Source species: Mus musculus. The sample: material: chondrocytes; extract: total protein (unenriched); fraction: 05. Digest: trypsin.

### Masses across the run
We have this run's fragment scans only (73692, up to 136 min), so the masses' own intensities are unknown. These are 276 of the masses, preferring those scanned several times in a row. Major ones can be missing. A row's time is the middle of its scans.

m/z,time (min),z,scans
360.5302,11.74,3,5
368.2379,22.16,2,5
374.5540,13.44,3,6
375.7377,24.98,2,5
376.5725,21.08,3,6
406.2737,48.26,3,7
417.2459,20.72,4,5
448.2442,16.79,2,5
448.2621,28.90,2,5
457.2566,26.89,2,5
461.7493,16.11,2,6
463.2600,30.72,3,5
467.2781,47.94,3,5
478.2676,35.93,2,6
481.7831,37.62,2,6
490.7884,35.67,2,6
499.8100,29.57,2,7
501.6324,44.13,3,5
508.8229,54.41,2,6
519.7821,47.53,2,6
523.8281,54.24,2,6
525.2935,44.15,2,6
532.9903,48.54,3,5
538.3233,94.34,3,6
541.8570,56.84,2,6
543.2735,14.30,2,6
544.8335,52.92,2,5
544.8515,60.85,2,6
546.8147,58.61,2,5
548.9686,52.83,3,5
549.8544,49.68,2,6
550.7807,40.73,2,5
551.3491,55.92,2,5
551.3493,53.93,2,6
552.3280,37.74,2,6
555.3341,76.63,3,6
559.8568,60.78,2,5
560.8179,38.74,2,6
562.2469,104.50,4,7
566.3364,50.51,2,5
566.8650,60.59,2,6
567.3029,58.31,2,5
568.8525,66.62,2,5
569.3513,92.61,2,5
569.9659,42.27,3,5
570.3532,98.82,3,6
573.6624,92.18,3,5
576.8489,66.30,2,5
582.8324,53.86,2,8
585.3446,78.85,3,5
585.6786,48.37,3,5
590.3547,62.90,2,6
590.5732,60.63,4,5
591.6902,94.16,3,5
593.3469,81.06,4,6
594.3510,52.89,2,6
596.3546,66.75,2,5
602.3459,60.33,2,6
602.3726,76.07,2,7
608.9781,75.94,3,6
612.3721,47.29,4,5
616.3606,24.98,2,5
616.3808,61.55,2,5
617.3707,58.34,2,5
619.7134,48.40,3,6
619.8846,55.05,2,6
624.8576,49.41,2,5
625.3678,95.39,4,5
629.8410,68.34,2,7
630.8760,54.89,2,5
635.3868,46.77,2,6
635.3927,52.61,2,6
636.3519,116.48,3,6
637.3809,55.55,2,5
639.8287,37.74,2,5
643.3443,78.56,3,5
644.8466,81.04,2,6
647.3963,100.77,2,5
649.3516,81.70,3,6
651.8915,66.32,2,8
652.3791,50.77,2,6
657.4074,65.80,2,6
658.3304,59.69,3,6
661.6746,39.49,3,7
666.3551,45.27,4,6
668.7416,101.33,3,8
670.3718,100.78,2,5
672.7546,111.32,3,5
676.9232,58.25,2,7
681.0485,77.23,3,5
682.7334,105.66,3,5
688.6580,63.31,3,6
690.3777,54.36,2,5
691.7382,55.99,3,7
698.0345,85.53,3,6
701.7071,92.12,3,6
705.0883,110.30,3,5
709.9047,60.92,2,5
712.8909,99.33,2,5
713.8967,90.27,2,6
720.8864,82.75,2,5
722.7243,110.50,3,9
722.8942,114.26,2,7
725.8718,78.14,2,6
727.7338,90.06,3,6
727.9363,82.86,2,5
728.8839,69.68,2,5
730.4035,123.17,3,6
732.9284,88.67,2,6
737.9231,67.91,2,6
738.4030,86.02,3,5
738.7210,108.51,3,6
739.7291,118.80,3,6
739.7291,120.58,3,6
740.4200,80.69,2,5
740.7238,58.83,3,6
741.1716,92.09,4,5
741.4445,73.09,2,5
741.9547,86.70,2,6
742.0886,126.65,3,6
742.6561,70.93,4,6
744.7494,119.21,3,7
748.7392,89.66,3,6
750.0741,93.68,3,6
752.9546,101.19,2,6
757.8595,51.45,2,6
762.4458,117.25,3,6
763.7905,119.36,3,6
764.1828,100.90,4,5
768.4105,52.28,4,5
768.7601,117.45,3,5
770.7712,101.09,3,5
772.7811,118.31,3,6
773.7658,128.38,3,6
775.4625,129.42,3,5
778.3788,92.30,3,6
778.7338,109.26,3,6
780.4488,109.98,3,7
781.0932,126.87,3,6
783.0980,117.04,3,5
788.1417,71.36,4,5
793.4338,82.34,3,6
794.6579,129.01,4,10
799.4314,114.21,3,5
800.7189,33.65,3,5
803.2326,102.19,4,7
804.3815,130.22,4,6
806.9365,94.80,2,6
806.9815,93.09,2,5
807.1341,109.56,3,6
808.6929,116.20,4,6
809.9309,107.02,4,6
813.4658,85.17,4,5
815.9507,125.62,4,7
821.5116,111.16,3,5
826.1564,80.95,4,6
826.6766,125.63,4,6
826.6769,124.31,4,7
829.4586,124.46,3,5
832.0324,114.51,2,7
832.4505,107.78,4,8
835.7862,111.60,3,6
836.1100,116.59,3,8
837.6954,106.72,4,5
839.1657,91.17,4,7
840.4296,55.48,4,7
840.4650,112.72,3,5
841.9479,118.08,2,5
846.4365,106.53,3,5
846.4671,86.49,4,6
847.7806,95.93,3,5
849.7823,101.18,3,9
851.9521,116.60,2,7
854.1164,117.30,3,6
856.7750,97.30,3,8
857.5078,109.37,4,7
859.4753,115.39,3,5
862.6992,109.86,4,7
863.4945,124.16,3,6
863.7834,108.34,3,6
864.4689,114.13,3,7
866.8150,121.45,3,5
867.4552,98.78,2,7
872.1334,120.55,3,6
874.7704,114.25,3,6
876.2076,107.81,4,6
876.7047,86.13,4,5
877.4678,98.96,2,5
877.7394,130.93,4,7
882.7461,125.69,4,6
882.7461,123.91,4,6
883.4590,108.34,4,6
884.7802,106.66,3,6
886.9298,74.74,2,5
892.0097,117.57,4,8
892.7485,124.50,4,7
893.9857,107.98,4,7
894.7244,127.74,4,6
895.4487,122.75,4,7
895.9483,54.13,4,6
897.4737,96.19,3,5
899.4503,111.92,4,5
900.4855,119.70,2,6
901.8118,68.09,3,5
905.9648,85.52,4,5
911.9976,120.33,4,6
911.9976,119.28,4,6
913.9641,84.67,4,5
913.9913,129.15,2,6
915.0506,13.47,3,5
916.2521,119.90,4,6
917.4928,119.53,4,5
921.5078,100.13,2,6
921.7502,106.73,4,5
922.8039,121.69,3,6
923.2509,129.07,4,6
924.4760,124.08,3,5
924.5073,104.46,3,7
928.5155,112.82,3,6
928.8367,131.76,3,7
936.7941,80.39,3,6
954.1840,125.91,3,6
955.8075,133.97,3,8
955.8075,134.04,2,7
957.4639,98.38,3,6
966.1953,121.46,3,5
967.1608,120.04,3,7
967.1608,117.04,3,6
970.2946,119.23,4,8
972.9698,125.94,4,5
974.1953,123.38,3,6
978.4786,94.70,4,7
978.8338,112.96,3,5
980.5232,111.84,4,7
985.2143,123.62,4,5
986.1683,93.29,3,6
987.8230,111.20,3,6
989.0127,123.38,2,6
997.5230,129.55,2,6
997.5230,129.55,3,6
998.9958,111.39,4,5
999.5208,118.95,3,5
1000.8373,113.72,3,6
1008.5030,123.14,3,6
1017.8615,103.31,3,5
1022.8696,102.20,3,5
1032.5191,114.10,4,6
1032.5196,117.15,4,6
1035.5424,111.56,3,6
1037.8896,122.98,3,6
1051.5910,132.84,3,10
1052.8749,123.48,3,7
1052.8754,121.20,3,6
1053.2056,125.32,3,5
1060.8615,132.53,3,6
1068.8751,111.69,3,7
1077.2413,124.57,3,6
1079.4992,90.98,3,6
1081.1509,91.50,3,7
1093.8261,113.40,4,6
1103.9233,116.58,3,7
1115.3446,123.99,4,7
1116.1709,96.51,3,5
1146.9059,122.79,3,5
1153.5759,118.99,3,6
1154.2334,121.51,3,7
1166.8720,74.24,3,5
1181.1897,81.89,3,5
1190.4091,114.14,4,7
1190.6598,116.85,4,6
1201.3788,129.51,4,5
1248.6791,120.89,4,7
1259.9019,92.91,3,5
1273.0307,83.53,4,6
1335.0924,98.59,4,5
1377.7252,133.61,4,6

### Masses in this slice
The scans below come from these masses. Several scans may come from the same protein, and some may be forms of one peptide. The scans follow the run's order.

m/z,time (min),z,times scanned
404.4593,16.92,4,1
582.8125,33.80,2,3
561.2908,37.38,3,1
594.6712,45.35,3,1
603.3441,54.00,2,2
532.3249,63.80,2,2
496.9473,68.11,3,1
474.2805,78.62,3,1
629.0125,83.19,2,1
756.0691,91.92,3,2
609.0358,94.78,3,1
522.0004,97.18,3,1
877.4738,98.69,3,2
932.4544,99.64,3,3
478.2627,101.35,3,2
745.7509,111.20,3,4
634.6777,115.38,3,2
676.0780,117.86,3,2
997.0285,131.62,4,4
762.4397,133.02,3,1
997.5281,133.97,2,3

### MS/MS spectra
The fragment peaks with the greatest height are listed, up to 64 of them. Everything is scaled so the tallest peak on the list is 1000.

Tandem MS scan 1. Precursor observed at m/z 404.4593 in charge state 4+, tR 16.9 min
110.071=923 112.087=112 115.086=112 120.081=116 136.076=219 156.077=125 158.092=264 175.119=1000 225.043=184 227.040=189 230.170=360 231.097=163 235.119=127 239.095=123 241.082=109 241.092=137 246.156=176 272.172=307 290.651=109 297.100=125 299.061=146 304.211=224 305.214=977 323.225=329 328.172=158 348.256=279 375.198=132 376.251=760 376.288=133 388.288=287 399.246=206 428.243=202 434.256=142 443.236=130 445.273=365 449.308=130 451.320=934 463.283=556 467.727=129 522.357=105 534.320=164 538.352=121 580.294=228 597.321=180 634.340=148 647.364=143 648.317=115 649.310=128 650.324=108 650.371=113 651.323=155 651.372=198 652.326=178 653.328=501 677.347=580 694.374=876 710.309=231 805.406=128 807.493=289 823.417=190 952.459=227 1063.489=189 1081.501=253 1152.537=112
Marked peaks:
| m/z | ion |
|---|---|
| 110.071 | immonium H |
| 112.087 | immonium R-NH3 |
| 158.092 | y_1-NH3 |
| 175.119 | y_1 |
| 235.119 | int PH |
| 290.651 | y_4-NH3(2+) |
| 305.214 | tag ion |
| 348.256 | a_1 |
| 376.251 | b_1 |
| 443.236 | y_3-NH3 |
| 445.273 | b_2-H2O |
| 463.283 | b_2 |
| 467.727 | y_7-H2O(2+) |
| 534.320 | b_3 |
| 580.294 | y_4-NH3 |
| 597.321 | y_4 |
| 677.347 | y_5-NH3 |
| 694.374 | y_5 |
| 805.406 | y_6-H2O |
| 823.417 | y_6 |
| 952.459 | y_7 |
| 1063.489 | y_8-H2O |
| 1081.501 | y_8 |
| 1152.537 | y_9 |
Interpretation: (+304.21)-ASAEEEPHRER
Est. probability: 0.99
Other possibilities: none
Protein: Dystonin (Dst, Q91ZU6)

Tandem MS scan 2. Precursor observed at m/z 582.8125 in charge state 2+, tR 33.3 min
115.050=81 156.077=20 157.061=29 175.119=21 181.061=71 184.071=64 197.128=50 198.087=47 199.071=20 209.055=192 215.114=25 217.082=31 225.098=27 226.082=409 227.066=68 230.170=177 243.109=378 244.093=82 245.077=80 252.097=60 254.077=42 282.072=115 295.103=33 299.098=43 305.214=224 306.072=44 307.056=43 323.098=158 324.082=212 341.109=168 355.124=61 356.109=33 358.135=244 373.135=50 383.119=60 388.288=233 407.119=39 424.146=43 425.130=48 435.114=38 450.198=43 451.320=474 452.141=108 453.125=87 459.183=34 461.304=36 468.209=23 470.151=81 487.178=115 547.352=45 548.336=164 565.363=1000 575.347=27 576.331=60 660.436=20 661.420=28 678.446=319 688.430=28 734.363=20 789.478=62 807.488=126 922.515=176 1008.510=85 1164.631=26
Marked peaks:
| m/z | ion |
|---|---|
| 215.114 | a_2 |
| 217.082 | int DE-CO |
| 225.098 | b_2-H2O |
| 226.082 | b_2-NH3 |
| 227.066 | int DE-H2O |
| 243.109 | b_2 |
| 244.093 | int QD |
| 245.077 | int DE |
| 305.214 | tag ion |
| 341.109 | b_3-NH3 |
| 355.124 | int QDE-H2O |
| 358.135 | b_3 |
| 373.135 | int QDE |
| 451.320 | y_1 |
| 459.183 | a_4 |
| 470.151 | b_4-NH3 |
| 487.178 | b_4 |
| 547.352 | y_2-H2O |
| 548.336 | y_2-NH3 |
| 565.363 | y_2 |
| 660.436 | y_3-H2O |
| 661.420 | y_3-NH3 |
| 678.446 | y_3 |
| 789.478 | y_4-H2O |
| 807.488 | y_4 |
| 922.515 | y_5 |
Interpretation: NQDEINK(+304.21)
Est. probability: 0.99
Other possibilities: none
Protein: TFG protein (Tfg, Q9Z1A1)

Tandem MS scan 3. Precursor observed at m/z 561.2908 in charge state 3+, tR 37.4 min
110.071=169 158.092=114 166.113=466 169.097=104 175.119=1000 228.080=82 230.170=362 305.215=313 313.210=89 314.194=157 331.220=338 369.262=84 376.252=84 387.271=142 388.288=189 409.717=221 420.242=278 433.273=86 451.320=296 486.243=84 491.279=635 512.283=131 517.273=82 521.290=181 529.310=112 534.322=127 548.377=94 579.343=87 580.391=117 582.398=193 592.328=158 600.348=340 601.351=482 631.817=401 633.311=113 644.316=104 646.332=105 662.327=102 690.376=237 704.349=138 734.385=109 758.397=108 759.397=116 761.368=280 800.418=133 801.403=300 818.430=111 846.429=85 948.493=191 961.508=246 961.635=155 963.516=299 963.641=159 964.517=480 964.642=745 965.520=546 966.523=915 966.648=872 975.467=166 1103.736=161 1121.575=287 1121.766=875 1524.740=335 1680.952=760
Marked peaks:
| m/z | ion |
|---|---|
| 158.092 | y_1-NH3 |
| 166.113 | y_2(2+) |
| 175.119 | y_1 |
| 305.215 | tag ion |
| 313.210 | y_2-H2O |
| 314.194 | y_2-NH3 |
| 331.220 | y_2 |
| 409.717 | y_7(2+) |
| 420.242 | b_1 |
| 486.243 | y_4-NH3 |
| 491.279 | b_2 |
| 534.322 | a_3 |
| 631.817 | y_12(2+) |
| 633.311 | y_5-NH3 |
| 644.316 | int PAFGDR |
| 690.376 | b_4 |
| 704.349 | y_6-NH3 |
| 759.397 | b_5-H2O |
| 800.418 | y_7-H2O |
| 801.403 | y_7-NH3 |
| 818.430 | y_7 |
| 846.429 | b_6-H2O |
| 975.467 | y_9-NH3 |
Interpretation: (+304.21)-DAAQSSPAFGDRR
Est. probability: 0.99
Other possibilities: none
Protein: Delta-aminolevulinic acid dehydratase (Alad, P10518)

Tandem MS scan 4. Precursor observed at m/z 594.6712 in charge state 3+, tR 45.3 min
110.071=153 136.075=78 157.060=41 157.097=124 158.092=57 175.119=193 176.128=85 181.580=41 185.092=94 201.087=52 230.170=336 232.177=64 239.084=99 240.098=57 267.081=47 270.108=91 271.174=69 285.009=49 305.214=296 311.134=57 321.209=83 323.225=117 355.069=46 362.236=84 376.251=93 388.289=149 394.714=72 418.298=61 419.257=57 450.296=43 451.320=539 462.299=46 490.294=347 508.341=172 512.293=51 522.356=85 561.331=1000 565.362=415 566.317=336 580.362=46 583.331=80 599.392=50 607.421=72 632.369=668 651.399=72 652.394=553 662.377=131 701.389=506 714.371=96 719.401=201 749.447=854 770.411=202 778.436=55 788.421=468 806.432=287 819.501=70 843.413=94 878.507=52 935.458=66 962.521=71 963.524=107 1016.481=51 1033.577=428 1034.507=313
Marked peaks:
| m/z | ion |
|---|---|
| 157.097 | int VG |
| 185.092 | int PS |
| 305.214 | tag ion |
| 362.236 | b_1 |
| 419.257 | b_2 |
| 451.320 | y_1 |
| 462.299 | a_3 |
| 490.294 | b_3 |
| 508.341 | y_2 |
| 561.331 | b_4 |
| 565.362 | y_3 |
| 632.369 | b_5 |
| 652.394 | y_4 |
| 701.389 | b_6-H2O |
| 719.401 | b_6 |
| 749.447 | y_5 |
| 778.436 | a_7 |
| 788.421 | b_7-H2O |
| 806.432 | b_7 |
| 962.521 | b_9 |
Interpretation: (+304.21)-GGAAASSVGAPSGGK(+304.21)
Est. probability: 0.99
Other possibilities: none
Protein: Atrophin-1 (Atn1, O35126)

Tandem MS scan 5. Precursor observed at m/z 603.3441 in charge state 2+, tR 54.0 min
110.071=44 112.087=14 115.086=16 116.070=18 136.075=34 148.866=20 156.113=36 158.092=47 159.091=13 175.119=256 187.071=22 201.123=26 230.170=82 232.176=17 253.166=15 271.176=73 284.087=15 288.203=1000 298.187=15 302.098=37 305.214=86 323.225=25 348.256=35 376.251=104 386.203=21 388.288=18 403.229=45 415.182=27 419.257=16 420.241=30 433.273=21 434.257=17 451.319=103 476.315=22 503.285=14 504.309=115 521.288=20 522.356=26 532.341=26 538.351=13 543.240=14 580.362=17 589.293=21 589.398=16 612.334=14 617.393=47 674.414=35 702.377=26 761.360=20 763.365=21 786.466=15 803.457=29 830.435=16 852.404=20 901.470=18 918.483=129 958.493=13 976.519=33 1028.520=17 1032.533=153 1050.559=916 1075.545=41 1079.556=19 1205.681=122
Marked peaks:
| m/z | ion |
|---|---|
| 112.087 | immonium R-NH3 |
| 158.092 | y_1-NH3 |
| 175.119 | y_1 |
| 187.071 | int GE |
| 271.176 | y_2-NH3 |
| 284.087 | int GED-H2O |
| 288.203 | y_2 |
| 302.098 | int GED |
| 305.214 | tag ion |
| 348.256 | a_1 |
| 376.251 | b_1 |
| 386.203 | y_3-NH3 |
| 403.229 | y_3 |
| 415.182 | int LGED |
| 476.315 | a_2 |
| 504.309 | b_2 |
| 589.293 | y_5 |
| 589.398 | a_3 |
| 617.393 | b_3 |
| 674.414 | b_4 |
| 702.377 | y_6 |
| 803.457 | b_5 |
| 830.435 | y_7 |
| 918.483 | b_6 |
| 1205.681 | p |
Interpretation: (+304.21)-AQLGEDIR
Est. probability: 0.99
Other possibilities: none
Protein: TFG protein (Tfg, Q9Z1A1)

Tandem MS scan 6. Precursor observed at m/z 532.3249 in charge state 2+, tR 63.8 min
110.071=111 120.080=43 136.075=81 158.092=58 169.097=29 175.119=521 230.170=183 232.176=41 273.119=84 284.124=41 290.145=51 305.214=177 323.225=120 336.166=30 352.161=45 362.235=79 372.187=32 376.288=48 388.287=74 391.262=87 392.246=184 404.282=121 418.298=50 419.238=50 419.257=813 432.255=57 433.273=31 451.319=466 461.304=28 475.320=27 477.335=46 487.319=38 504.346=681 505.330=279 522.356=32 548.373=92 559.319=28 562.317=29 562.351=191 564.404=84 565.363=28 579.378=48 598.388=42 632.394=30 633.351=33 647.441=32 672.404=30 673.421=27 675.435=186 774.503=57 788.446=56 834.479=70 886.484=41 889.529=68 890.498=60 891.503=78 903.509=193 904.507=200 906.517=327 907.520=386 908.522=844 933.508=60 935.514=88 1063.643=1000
Marked peaks:
| m/z | ion |
|---|---|
| 158.092 | y_1-NH3 |
| 175.119 | y_1 |
| 273.119 | y_2-NH3 |
| 290.145 | y_2 |
| 305.214 | tag ion |
| 372.187 | y_3-NH3 |
| 392.246 | b_1 |
| 477.335 | a_2 |
| 487.319 | b_2-H2O |
| 505.330 | b_2 |
| 559.319 | y_5 |
| 562.351 | b_3 |
| 647.441 | a_4 |
| 672.404 | y_6 |
| 675.435 | b_4 |
| 774.503 | b_5 |
| 889.529 | b_6 |
| 1063.643 | p |
Interpretation: (+304.21)-SLGLVDR
Est. probability: 0.99
Other possibilities: none
Protein: ATP-dependent RNA helicase DHX30 (Dhx30, Q99PU8)

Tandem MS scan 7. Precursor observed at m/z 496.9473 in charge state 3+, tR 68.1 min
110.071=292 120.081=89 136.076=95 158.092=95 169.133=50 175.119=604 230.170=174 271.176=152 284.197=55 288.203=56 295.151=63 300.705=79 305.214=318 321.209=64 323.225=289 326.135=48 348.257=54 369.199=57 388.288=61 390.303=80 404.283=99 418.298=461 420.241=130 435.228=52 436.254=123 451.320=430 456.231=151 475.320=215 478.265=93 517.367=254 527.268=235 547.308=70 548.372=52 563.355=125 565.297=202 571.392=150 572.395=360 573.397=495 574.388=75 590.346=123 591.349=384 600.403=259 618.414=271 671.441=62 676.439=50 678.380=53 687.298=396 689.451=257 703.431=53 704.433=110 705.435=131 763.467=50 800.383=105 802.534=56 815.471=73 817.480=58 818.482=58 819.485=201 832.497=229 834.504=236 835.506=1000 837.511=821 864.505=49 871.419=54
Marked peaks:
| m/z | ion |
|---|---|
| 110.071 | immonium H |
| 158.092 | y_1-NH3 |
| 175.119 | y_1 |
| 295.151 | y_2-NH3 |
| 305.214 | tag ion |
| 369.199 | y_3 |
| 390.303 | a_1 |
| 418.298 | b_1 |
| 456.231 | y_4 |
| 517.367 | b_2 |
| 527.268 | y_5 |
| 600.403 | b_3-H2O |
| 618.414 | b_3 |
| 671.441 | b_4-H2O |
| 687.298 | y_6 |
| 689.451 | b_4 |
| 800.383 | y_7 |
| 802.534 | b_5 |
| 871.419 | y_8 |
Interpretation: (+304.21)-LVTALC(+57.02)ASGHR
Est. probability: 0.99
Other possibilities: none
Protein: Thymidylate kinase (Dtymk, P97930)

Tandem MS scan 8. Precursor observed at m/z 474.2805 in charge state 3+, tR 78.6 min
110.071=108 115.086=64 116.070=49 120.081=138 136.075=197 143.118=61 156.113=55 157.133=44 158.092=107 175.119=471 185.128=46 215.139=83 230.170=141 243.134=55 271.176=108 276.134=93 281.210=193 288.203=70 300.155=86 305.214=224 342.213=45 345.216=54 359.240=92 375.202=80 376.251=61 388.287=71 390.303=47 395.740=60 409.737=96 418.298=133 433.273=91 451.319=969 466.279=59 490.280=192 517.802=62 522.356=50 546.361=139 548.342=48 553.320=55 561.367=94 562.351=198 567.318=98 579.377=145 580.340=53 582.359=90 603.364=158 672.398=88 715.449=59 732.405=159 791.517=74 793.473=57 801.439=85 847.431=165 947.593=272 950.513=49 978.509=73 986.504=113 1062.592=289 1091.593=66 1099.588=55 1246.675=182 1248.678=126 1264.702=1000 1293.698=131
Marked peaks:
| m/z | ion |
|---|---|
| 158.092 | y_1-NH3 |
| 175.119 | y_1 |
| 271.176 | y_2-NH3 |
| 288.203 | y_2 |
| 305.214 | tag ion |
| 342.213 | y_3-NH3 |
| 345.216 | b_3(2+) |
| 359.240 | y_3 |
| 390.303 | a_1 |
| 409.737 | b_4(2+) |
| 418.298 | b_1 |
| 466.279 | b_5(2+) |
| 490.280 | y_4 |
| 567.318 | b_7(2+) |
| 603.364 | y_5 |
| 672.398 | b_3-NH3 |
| 732.405 | y_6 |
| 801.439 | b_4-NH3 |
| 847.431 | y_7 |
| 986.504 | y_8-NH3 |
| 1062.592 | b_6 |
Interpretation: (+304.21)-LRDEIMALR
Est. probability: 0.99
Other possibilities: none
Protein: Dystonin (Dst, Q91ZU6)

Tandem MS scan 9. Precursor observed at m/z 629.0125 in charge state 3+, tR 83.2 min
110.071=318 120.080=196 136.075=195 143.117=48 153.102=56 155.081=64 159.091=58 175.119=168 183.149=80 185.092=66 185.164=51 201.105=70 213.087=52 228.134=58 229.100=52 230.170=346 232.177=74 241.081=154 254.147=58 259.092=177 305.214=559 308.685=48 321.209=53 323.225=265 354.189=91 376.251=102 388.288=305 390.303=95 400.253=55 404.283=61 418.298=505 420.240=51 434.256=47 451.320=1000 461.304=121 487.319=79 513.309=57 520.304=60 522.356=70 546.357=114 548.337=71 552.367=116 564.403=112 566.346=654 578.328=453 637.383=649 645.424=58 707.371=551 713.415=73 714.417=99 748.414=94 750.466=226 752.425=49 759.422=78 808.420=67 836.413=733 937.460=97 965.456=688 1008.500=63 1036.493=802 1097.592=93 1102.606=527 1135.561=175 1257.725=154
Marked peaks:
| m/z | ion |
|---|---|
| 241.081 | int EE-H2O |
| 259.092 | int EE |
| 305.214 | tag ion |
| 390.303 | a_1 |
| 418.298 | b_1 |
| 451.320 | y_1 |
| 548.337 | y_2-H2O |
| 566.346 | y_2 |
| 578.328 | b_2 |
| 637.383 | y_3 |
| 707.371 | b_3 |
| 750.466 | y_4 |
| 808.420 | a_4 |
| 836.413 | b_4 |
| 937.460 | a_5 |
| 965.456 | b_5 |
| 1008.500 | a_6 |
| 1036.493 | b_6 |
| 1135.561 | b_7 |
Interpretation: (+304.21)-LC(+57.02)EEEAVIADK(+304.21)
Est. probability: 0.99
Other possibilities: none
Protein: Dystonin (Dst, Q91ZU6)

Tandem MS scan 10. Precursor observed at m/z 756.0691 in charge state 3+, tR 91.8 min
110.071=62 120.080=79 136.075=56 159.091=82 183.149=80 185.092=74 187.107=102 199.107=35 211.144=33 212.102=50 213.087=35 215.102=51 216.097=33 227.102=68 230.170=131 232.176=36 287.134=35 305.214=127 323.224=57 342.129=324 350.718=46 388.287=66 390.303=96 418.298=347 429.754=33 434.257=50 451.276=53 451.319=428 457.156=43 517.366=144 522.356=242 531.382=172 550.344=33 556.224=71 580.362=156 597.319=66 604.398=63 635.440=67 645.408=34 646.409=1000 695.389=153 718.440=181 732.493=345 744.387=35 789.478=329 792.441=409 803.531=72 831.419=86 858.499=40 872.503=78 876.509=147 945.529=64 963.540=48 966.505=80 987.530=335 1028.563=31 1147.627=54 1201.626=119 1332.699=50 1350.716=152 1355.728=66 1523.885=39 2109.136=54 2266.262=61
Marked peaks:
| m/z | ion |
|---|---|
| 185.092 | int SP |
| 187.107 | int VS |
| 199.107 | int PE-CO |
| 213.087 | int DP |
| 215.102 | int DV |
| 227.102 | int PE |
| 305.214 | tag ion |
| 342.129 | int DPE |
| 390.303 | a_1 |
| 418.298 | b_1 |
| 451.319 | y_1 |
| 457.156 | int DPED |
| 531.382 | b_2 |
| 556.224 | int PEDVD |
| 580.362 | y_2 |
| 646.409 | b_3 |
| 695.389 | y_3 |
| 792.441 | y_4 |
| 872.503 | b_5 |
| 966.505 | y_6 |
| 987.530 | b_6 |
| 1201.626 | b_8 |
Interpretation: (+304.21)-LLDPEDVDVSSPDEK(+304.21)
Est. probability: 0.99
Other possibilities: none
Protein: Dystonin (Dst, Q91ZU6)

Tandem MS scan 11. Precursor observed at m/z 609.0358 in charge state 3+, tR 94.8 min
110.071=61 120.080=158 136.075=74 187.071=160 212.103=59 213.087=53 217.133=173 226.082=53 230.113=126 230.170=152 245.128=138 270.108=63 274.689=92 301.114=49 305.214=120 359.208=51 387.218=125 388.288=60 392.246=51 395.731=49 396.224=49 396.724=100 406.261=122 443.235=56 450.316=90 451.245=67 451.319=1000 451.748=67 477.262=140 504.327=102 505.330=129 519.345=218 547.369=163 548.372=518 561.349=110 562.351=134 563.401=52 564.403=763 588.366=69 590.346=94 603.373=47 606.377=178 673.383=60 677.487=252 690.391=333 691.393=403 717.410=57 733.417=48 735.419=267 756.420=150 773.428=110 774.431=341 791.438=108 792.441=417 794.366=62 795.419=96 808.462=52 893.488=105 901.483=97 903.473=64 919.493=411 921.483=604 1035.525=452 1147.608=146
Marked peaks:
| m/z | ion |
|---|---|
| 187.071 | int EG |
| 301.114 | int GEN |
| 305.214 | tag ion |
| 406.261 | b_1 |
| 451.319 | y_1 |
| 519.345 | b_2 |
| 564.403 | y_2 |
| 588.366 | b_3-H2O |
| 606.377 | b_3 |
| 677.487 | y_3 |
| 717.410 | b_4-H2O |
| 735.419 | b_4 |
| 774.431 | b_5-H2O |
| 792.441 | b_5 |
| 893.488 | a_6 |
| 903.473 | b_6-H2O |
| 921.483 | b_6 |
| 1035.525 | b_7 |
Interpretation: (+304.21)-TISEGENLLLK(+304.21)
Est. probability: 0.99
Other possibilities: none
Protein: Dystonin (Dst, Q91ZU6)

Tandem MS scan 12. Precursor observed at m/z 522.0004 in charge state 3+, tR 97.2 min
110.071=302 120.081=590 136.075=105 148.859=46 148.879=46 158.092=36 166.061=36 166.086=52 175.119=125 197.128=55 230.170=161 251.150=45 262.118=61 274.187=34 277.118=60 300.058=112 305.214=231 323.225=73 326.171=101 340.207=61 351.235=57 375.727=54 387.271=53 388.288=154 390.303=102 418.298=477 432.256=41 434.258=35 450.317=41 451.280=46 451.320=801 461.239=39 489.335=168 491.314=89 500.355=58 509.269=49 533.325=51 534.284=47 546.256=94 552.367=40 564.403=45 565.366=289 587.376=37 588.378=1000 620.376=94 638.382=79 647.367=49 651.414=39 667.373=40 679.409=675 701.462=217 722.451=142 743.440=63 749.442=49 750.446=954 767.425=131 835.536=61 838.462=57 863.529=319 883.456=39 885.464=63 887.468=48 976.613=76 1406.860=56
Marked peaks:
| m/z | ion |
|---|---|
| 110.071 | immonium H |
| 120.081 | immonium F |
| 251.150 | int IH |
| 262.118 | int FN |
| 305.214 | tag ion |
| 351.235 | y_3(2+) |
| 390.303 | a_1 |
| 418.298 | b_1 |
| 451.320 | y_1 |
| 565.366 | b_2 |
| 588.378 | y_2 |
| 651.414 | a_3 |
| 679.409 | b_3 |
| 701.462 | y_3 |
| 722.451 | a_4 |
| 750.446 | b_4 |
| 835.536 | a_5 |
| 863.529 | b_5 |
| 976.613 | b_6 |
Interpretation: (+304.21)-LFNAIIHK(+304.21)
Est. probability: 0.99
Other possibilities: none
Protein: Dystonin (Dst, Q91ZU6)

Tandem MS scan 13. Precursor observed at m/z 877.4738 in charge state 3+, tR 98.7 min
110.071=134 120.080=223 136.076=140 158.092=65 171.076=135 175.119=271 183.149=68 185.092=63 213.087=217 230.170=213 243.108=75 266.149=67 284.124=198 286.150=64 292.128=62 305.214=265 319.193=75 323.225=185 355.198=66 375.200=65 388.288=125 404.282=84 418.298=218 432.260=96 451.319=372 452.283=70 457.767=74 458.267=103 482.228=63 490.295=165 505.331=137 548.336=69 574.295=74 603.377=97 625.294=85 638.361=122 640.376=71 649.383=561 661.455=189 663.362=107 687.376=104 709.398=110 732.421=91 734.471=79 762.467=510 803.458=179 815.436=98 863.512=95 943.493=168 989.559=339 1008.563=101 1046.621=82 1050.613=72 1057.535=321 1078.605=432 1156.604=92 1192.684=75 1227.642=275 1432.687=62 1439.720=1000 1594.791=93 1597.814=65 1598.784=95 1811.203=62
Marked peaks:
| m/z | ion |
|---|---|
| 158.092 | y_1-NH3 |
| 175.119 | y_1 |
| 185.092 | int PD-CO |
| 213.087 | int PD |
| 243.108 | int NQ |
| 284.124 | int PDA |
| 286.150 | y_2-NH3 |
| 305.214 | tag ion |
| 418.298 | b_1 |
| 505.331 | b_2 |
| 574.295 | y_5 |
| 625.294 | int PDAVNQ |
| 649.383 | b_4 |
| 687.376 | y_6 |
| 734.471 | a_5 |
| 762.467 | b_5 |
| 815.436 | y_7 |
| 863.512 | b_6 |
| 943.493 | y_8 |
| 989.559 | b_8-H2O |
| 1050.613 | a_9 |
| 1057.535 | y_9 |
| 1078.605 | b_9 |
| 1156.604 | y_10 |
| 1227.642 | y_11 |
| 1439.720 | y_13 |
Interpretation: (+304.21)-LSSGLTSGALPDAVNQQLEAAQR
Est. probability: 0.99
Other possibilities: none
Protein: Dystonin (Dst, Q91ZU6)

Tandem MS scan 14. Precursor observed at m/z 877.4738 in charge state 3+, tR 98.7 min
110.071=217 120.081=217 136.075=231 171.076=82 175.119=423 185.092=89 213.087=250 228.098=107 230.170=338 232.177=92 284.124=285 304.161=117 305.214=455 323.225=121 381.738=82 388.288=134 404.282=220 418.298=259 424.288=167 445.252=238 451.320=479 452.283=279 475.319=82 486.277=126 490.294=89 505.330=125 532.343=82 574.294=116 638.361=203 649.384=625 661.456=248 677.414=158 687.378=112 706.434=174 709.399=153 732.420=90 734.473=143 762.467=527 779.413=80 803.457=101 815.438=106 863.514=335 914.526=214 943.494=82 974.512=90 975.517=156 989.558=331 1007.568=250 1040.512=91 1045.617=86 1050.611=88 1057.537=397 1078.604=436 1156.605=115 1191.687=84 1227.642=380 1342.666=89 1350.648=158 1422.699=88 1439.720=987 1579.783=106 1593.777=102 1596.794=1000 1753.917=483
Same precursor as scan 13 and at about the same time. The peaks in common include scan 13's y_5, y_6, y_7, y_8, y_9, y_10, y_11 and y_13.
Marked peaks:
| m/z | ion |
|---|---|
| 175.119 | y_1 |
| 185.092 | int PD-CO |
| 213.087 | int PD |
| 284.124 | int PDA |
| 305.214 | tag ion |
| 418.298 | b_1 |
| 445.252 | y_4 |
| 505.330 | b_2 |
| 574.294 | y_5 |
| 649.384 | b_4 |
| 687.378 | y_6 |
| 734.473 | a_5 |
| 762.467 | b_5 |
| 815.438 | y_7 |
| 863.514 | b_6 |
| 943.494 | y_8 |
| 989.558 | b_8-H2O |
| 1007.568 | b_8 |
| 1040.512 | y_9-NH3 |
| 1050.611 | a_9 |
| 1057.537 | y_9 |
| 1078.604 | b_9 |
| 1156.605 | y_10 |
| 1191.687 | b_10 |
| 1227.642 | y_11 |
| 1342.666 | y_12 |
| 1422.699 | y_13-NH3 |
| 1439.720 | y_13 |
Interpretation: (+304.21)-LSSGLTSGALPDAVNQQLEAAQR
Est. probability: 0.99
Other possibilities: none
Protein: Dystonin (Dst, Q91ZU6)

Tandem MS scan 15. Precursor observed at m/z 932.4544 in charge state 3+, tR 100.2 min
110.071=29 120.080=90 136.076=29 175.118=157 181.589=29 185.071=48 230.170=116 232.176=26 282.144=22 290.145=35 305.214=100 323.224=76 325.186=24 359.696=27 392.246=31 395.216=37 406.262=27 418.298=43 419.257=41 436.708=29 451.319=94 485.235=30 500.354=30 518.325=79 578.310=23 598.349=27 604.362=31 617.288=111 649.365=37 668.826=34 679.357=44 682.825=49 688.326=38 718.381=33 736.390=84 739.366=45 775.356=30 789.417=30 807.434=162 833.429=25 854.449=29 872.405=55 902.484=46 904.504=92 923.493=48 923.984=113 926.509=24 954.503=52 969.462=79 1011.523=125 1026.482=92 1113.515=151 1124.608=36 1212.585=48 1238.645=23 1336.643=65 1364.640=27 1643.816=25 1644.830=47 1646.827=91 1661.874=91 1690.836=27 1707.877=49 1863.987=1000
Marked peaks:
| m/z | ion |
|---|---|
| 120.080 | immonium F |
| 175.118 | y_1 |
| 282.144 | int PPS |
| 290.145 | y_2 |
| 305.214 | tag ion |
| 419.257 | b_1 |
| 436.708 | y_8(2+) |
| 485.235 | y_9(2+) |
| 518.325 | b_2 |
| 617.288 | y_5 |
| 649.365 | b_3 |
| 688.326 | y_6 |
| 718.381 | b_4-H2O |
| 736.390 | b_4 |
| 775.356 | y_7 |
| 789.417 | b_5-H2O |
| 807.434 | b_5 |
| 872.405 | y_8 |
| 926.509 | a_6 |
| 954.503 | b_6 |
| 969.462 | y_9 |
| 1011.523 | b_7 |
| 1026.482 | y_10 |
| 1113.515 | y_11 |
| 1124.608 | b_8 |
| 1212.585 | y_12 |
Interpretation: (+304.21)-NVMSAFGLTDDQVSGPPSAPTEDR
Est. probability: 0.99
Other possibilities: none
Protein: TFG protein (Tfg, Q9Z1A1)

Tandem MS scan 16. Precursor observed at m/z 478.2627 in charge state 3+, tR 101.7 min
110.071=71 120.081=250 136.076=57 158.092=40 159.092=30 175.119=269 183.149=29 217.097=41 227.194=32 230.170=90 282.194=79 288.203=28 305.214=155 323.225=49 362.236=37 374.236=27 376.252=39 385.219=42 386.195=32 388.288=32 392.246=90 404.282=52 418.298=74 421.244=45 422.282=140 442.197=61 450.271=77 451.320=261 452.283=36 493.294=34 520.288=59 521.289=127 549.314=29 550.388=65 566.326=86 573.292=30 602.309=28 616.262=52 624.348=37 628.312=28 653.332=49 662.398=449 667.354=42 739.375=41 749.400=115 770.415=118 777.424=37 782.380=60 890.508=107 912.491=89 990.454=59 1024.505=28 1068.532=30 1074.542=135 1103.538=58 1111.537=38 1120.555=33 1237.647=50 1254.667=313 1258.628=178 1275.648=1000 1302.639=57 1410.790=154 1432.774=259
Marked peaks: none
Interpretation: unidentified

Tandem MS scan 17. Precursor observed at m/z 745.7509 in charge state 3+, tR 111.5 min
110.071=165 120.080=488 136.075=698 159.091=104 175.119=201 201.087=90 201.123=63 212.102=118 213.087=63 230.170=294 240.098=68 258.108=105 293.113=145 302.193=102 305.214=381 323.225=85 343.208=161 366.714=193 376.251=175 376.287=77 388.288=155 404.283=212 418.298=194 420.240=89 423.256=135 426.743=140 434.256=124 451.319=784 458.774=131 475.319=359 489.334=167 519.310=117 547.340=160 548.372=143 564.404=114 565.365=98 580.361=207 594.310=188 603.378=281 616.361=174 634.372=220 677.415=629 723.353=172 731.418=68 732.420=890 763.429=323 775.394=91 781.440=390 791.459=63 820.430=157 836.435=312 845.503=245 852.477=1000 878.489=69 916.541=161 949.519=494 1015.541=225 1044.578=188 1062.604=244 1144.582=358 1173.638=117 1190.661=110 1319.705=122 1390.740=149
Marked peaks:
| m/z | ion |
|---|---|
| 110.071 | immonium H |
| 175.119 | y_1 |
| 305.214 | tag ion |
| 343.208 | y_3 |
| 376.251 | b_1 |
| 475.319 | b_2 |
| 594.310 | y_5 |
| 603.378 | b_3 |
| 723.353 | y_6 |
| 732.420 | b_4 |
| 836.435 | y_7 |
| 845.503 | b_5 |
| 916.541 | b_6 |
| 949.519 | y_8 |
| 1062.604 | y_9 |
| 1173.638 | b_8 |
| 1190.661 | y_10 |
| 1319.705 | y_11 |
| 1390.740 | y_12 |
Interpretation: (+304.21)-AVQEIAEQLLLENHPAR
Est. probability: 0.99
Other possibilities: none
Protein: Dystonin (Dst, Q91ZU6)

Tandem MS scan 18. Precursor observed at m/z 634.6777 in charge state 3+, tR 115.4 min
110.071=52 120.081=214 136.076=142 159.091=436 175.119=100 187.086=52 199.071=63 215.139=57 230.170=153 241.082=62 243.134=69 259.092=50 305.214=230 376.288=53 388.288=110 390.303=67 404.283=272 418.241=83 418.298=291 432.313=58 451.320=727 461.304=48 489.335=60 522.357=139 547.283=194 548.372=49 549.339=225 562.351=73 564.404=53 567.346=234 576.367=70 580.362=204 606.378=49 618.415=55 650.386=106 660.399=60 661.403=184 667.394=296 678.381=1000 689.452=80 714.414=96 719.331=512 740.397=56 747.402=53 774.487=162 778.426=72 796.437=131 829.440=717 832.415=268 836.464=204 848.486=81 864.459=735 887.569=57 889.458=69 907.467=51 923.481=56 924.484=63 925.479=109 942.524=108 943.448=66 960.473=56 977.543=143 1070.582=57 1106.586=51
Marked peaks:
| m/z | ion |
|---|---|
| 159.091 | immonium W |
| 215.139 | int LE-CO |
| 241.082 | int EE-H2O |
| 243.134 | int LE |
| 259.092 | int EE |
| 305.214 | tag ion |
| 390.303 | a_1 |
| 418.298 | b_1 |
| 451.320 | y_1 |
| 549.339 | b_2 |
| 562.351 | y_2-H2O |
| 580.362 | y_2 |
| 650.386 | a_3 |
| 667.394 | y_3 |
| 678.381 | b_3 |
| 778.426 | y_4-H2O |
| 796.437 | y_4 |
| 836.464 | a_4 |
| 864.459 | b_4 |
| 907.467 | y_5-H2O |
| 925.479 | y_5 |
| 977.543 | b_5 |
| 1106.586 | b_6 |
Interpretation: (+304.21)-LMEWLEESEK(+304.21)
Est. probability: 0.99
Other possibilities: none
Protein: Dystonin (Dst, Q91ZU6)

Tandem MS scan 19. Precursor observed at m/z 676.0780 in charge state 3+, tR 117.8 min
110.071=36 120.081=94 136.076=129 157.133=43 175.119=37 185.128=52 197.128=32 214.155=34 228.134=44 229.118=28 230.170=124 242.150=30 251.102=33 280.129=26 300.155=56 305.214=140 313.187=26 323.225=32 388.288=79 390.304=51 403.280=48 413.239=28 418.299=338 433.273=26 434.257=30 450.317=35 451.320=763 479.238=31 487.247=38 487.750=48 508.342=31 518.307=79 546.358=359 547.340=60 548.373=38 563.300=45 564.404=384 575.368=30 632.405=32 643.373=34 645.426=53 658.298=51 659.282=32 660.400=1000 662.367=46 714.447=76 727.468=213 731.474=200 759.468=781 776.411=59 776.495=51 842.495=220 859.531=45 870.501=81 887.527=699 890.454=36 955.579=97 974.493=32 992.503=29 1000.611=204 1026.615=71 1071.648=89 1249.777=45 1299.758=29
Marked peaks:
| m/z | ion |
|---|---|
| 136.076 | immonium Y |
| 157.133 | int IA-CO |
| 185.128 | int IA |
| 214.155 | int QI-CO |
| 228.134 | int VQ |
| 229.118 | int LD |
| 242.150 | int QI |
| 300.155 | int ALD |
| 305.214 | tag ion |
| 313.187 | int QIA |
| 390.304 | a_1 |
| 413.239 | y_4-NH3(2+) |
| 418.299 | b_1 |
| 451.320 | y_1 |
| 546.358 | b_2 |
| 564.404 | y_2 |
| 632.405 | a_3 |
| 643.373 | b_3-NH3 |
| 660.400 | b_3 |
| 727.468 | y_3 |
| 731.474 | a_4 |
| 759.468 | b_4 |
| 842.495 | y_4 |
| 859.531 | a_5 |
| 870.501 | b_5-NH3 |
| 887.527 | b_5 |
| 955.579 | y_5 |
| 1000.611 | b_6 |
| 1026.615 | y_6 |
| 1071.648 | b_7 |
| 1299.758 | b_9 |
Interpretation: (+304.21)-LQNVQIALDYLK(+304.21)
Est. probability: 0.99
Other possibilities: none
Protein: Dystonin (Dst, Q91ZU6)

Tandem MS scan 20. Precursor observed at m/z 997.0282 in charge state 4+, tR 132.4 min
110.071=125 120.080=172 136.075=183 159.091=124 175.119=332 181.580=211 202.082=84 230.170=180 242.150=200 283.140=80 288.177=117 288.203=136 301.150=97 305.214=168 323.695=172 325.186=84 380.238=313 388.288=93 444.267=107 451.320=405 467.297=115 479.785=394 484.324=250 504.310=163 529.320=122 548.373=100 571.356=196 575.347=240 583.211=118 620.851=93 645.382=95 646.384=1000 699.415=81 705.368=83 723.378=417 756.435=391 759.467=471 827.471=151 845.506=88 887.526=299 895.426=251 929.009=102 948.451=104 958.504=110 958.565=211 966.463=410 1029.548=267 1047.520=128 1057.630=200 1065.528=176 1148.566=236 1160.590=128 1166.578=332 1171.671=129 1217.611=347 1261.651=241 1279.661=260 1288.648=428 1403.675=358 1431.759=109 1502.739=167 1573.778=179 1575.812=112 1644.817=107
Marked peaks:
| m/z | ion |
|---|---|
| 175.119 | y_1 |
| 202.082 | int NS |
| 242.150 | int LQ |
| 283.140 | int VNS-H2O |
| 288.203 | y_2 |
| 301.150 | int VNS |
| 305.214 | tag ion |
| 467.297 | y_4-NH3 |
| 484.324 | y_4 |
| 504.310 | b_2 |
| 571.356 | y_5 |
| 575.347 | b_3 |
| 646.384 | b_4 |
| 699.415 | y_6 |
| 756.435 | y_7 |
| 759.467 | b_5 |
| 827.471 | y_8 |
| 887.526 | b_6 |
| 958.504 | y_9 |
| 958.565 | b_7 |
| 1029.548 | y_10 |
| 1057.630 | b_8 |
| 1160.590 | y_11 |
| 1171.671 | b_9 |
| 1217.611 | y_12 |
| 1288.648 | y_13 |
| 1403.675 | y_14 |
| 1502.739 | y_15 |
| 1573.778 | y_16 |
| 1644.817 | y_17 |
Interpretation: (+304.21)-AQAALQAVNSVQSGNLALAASAAAVDAGMAMAGQSPVLR
Est. probability: 0.99
Other possibilities: none
Protein: Polypyrimidine tract-binding protein 1 (Ptbp1, P17225)

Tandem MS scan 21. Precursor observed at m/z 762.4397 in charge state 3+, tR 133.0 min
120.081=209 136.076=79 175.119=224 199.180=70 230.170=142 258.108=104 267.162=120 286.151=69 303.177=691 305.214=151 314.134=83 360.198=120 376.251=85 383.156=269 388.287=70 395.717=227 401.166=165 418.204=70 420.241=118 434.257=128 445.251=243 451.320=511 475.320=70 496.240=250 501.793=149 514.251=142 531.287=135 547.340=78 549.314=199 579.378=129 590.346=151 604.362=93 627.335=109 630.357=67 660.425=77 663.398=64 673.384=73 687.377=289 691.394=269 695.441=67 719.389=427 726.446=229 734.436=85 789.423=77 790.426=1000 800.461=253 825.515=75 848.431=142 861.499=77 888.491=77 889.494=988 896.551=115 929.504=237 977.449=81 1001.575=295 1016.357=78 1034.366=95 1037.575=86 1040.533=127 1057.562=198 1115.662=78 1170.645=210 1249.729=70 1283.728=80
Marked peaks:
| m/z | ion |
|---|---|
| 175.119 | y_1 |
| 258.108 | int QE |
| 286.151 | y_2-NH3 |
| 303.177 | y_2 |
| 305.214 | tag ion |
| 376.251 | b_1 |
| 418.204 | y_3 |
| 475.320 | b_2 |
| 531.287 | y_4 |
| 590.346 | b_3 |
| 630.357 | y_5 |
| 687.377 | y_6 |
| 691.394 | a_4 |
| 719.389 | b_4 |
| 790.426 | b_5 |
| 800.461 | y_7 |
| 861.499 | a_6 |
| 889.494 | b_6 |
| 929.504 | y_8 |
| 1040.533 | y_9-NH3 |
| 1057.562 | y_9 |
| 1115.662 | b_8 |
| 1170.645 | y_10 |
| 1283.728 | y_11 |
Interpretation: (+304.21)-AVDEAVILLQEIGVLDQR
Est. probability: 0.99
Other possibilities: none
Protein: ATP-dependent RNA helicase DHX30 (Dhx30, Q99PU8)

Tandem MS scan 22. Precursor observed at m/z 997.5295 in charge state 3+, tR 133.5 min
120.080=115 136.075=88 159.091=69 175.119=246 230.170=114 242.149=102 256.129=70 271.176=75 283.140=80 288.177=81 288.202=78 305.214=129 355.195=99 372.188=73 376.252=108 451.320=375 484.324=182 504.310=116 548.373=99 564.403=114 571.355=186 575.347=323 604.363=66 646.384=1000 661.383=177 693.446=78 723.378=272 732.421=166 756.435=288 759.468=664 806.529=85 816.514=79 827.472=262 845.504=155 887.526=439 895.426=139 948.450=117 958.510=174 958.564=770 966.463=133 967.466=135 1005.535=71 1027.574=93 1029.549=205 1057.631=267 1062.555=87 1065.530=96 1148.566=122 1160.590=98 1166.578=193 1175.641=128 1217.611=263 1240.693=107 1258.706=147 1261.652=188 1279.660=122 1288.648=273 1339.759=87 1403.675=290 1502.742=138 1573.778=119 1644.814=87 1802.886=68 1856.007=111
Compared with scan 20, the neutral mass is about 994.52 Da lighter. Shared peaks include that scan's b_2, b_3, b_4, b_5, b_6, b_7 and b_8.
Marked peaks:
| m/z | ion |
|---|---|
| 242.149 | int AAV |
| 305.214 | tag ion |
| 372.188 | int AVNS |
| 376.252 | b_1 |
| 504.310 | b_2 |
| 575.347 | b_3 |
| 646.384 | b_4 |
| 759.468 | b_5 |
| 887.526 | b_6 |
| 958.564 | b_7 |
| 1057.631 | b_8 |
| 1240.693 | b_10-H2O |
| 1258.706 | b_10 |
| 1339.759 | b_11-H2O |
Interpretation: (+304.21)-AQAALQAVNSVQSGNLALAASAAAVDAGM(+15.99)
Est. probability: 0.90
Other possibilities: none
Protein: Polypyrimidine tract-binding protein 1 (Ptbp1, P17225)

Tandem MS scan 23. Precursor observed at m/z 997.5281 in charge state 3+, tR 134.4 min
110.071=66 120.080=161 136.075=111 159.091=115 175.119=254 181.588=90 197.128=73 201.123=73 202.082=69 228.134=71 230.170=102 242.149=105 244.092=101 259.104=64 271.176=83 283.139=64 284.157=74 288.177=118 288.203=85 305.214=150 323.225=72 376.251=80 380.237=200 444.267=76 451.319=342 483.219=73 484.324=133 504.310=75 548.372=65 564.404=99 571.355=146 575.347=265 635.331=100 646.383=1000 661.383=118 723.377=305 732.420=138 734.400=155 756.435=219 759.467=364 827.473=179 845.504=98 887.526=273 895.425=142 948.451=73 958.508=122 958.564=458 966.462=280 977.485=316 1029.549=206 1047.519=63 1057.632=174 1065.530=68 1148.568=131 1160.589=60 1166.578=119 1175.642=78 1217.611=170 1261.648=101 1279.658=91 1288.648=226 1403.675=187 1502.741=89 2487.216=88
The same precursor as scan 22. Recurring here: scan 22's b_1, b_2, b_3, b_4, b_5, b_6, b_7 and b_8.
Marked peaks:
| m/z | ion |
|---|---|
| 242.149 | int AAV |
| 244.092 | int DAG |
| 259.104 | int SGN |
| 305.214 | tag ion |
| 376.251 | b_1 |
| 504.310 | b_2 |
| 575.347 | b_3 |
| 646.383 | b_4 |
| 759.467 | b_5 |
| 887.526 | b_6 |
| 958.564 | b_7 |
| 1057.632 | b_8 |
Interpretation: (+304.21)-AQAALQAVNSVQSGNLALAASAAAVDAGM(+15.99)
Est. probability: 0.90
Other possibilities: none
Protein: Polypyrimidine tract-binding protein 1 (Ptbp1, P17225)

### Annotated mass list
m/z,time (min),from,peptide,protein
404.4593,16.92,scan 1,(+304.21)-ASAEEEPHRER,Dst
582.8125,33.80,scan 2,NQDEINK(+304.21),Tfg
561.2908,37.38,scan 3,(+304.21)-DAAQSSPAFGDRR,Alad
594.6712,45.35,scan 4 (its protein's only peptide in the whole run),(+304.21)-GGAAASSVGAPSGGK(+304.21),Atn1 (rests on one peptide)
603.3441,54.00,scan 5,(+304.21)-AQLGEDIR,Tfg
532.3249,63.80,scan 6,(+304.21)-SLGLVDR,Dhx30
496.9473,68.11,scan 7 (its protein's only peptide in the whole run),(+304.21)-LVTALC(+57.02)ASGHR,Dtymk (rests on one peptide)
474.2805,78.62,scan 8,(+304.21)-LRDEIMALR,Dst
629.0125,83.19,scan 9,(+304.21)-LC(+57.02)EEEAVIADK(+304.21),Dst
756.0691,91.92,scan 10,(+304.21)-LLDPEDVDVSSPDEK(+304.21),Dst
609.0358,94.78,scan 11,(+304.21)-TISEGENLLLK(+304.21),Dst
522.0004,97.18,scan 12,(+304.21)-LFNAIIHK(+304.21),Dst
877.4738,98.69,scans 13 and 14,(+304.21)-LSSGLTSGALPDAVNQQLEAAQR,Dst
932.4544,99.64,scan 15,(+304.21)-NVMSAFGLTDDQVSGPPSAPTEDR,Tfg
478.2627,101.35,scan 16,not assigned,-
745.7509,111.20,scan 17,(+304.21)-AVQEIAEQLLLENHPAR,Dst
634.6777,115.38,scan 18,(+304.21)-LMEWLEESEK(+304.21),Dst
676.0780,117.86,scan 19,(+304.21)-LQNVQIALDYLK(+304.21),Dst
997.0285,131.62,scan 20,(+304.21)-AQAALQAVNSVQSGNLALAASAAAVDAGMAMAGQSPVLR,Ptbp1
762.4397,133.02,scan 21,(+304.21)-AVDEAVILLQEIGVLDQR,Dhx30
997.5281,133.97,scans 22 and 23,(+304.21)-AQAALQAVNSVQSGNLALAASAAAVDAGM(+15.99),Ptbp1

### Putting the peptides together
- Scans 1, 8, 9, 10, 11, 12, 13, 14, 17, 18 and 19: 10 peptides of Dystonin (Dst, Q91ZU6). These scans cover residues 93-104, 185-192, 227-241, 469-477, 757-773, 1194-1204, 3052-3062, 4690-4712, 4837-4847 and 6538-6547 of its 7393 residues.
- Scans 2, 5 and 15: 3 peptides of TFG protein (Tfg, Q9Z1A1). These scans cover residues 15-22 and 174-204 of its 397 residues.
- Scans 6 and 21: 2 peptides of ATP-dependent RNA helicase DHX30 (Dhx30, Q99PU8). These scans cover residues 337-343 and 870-887 of its 1217 residues.
- Scans 20, 22 and 23: 2 peptides of Polypyrimidine tract-binding protein 1 (Ptbp1, P17225). These scans cover residues 146-184 of its 555 residues.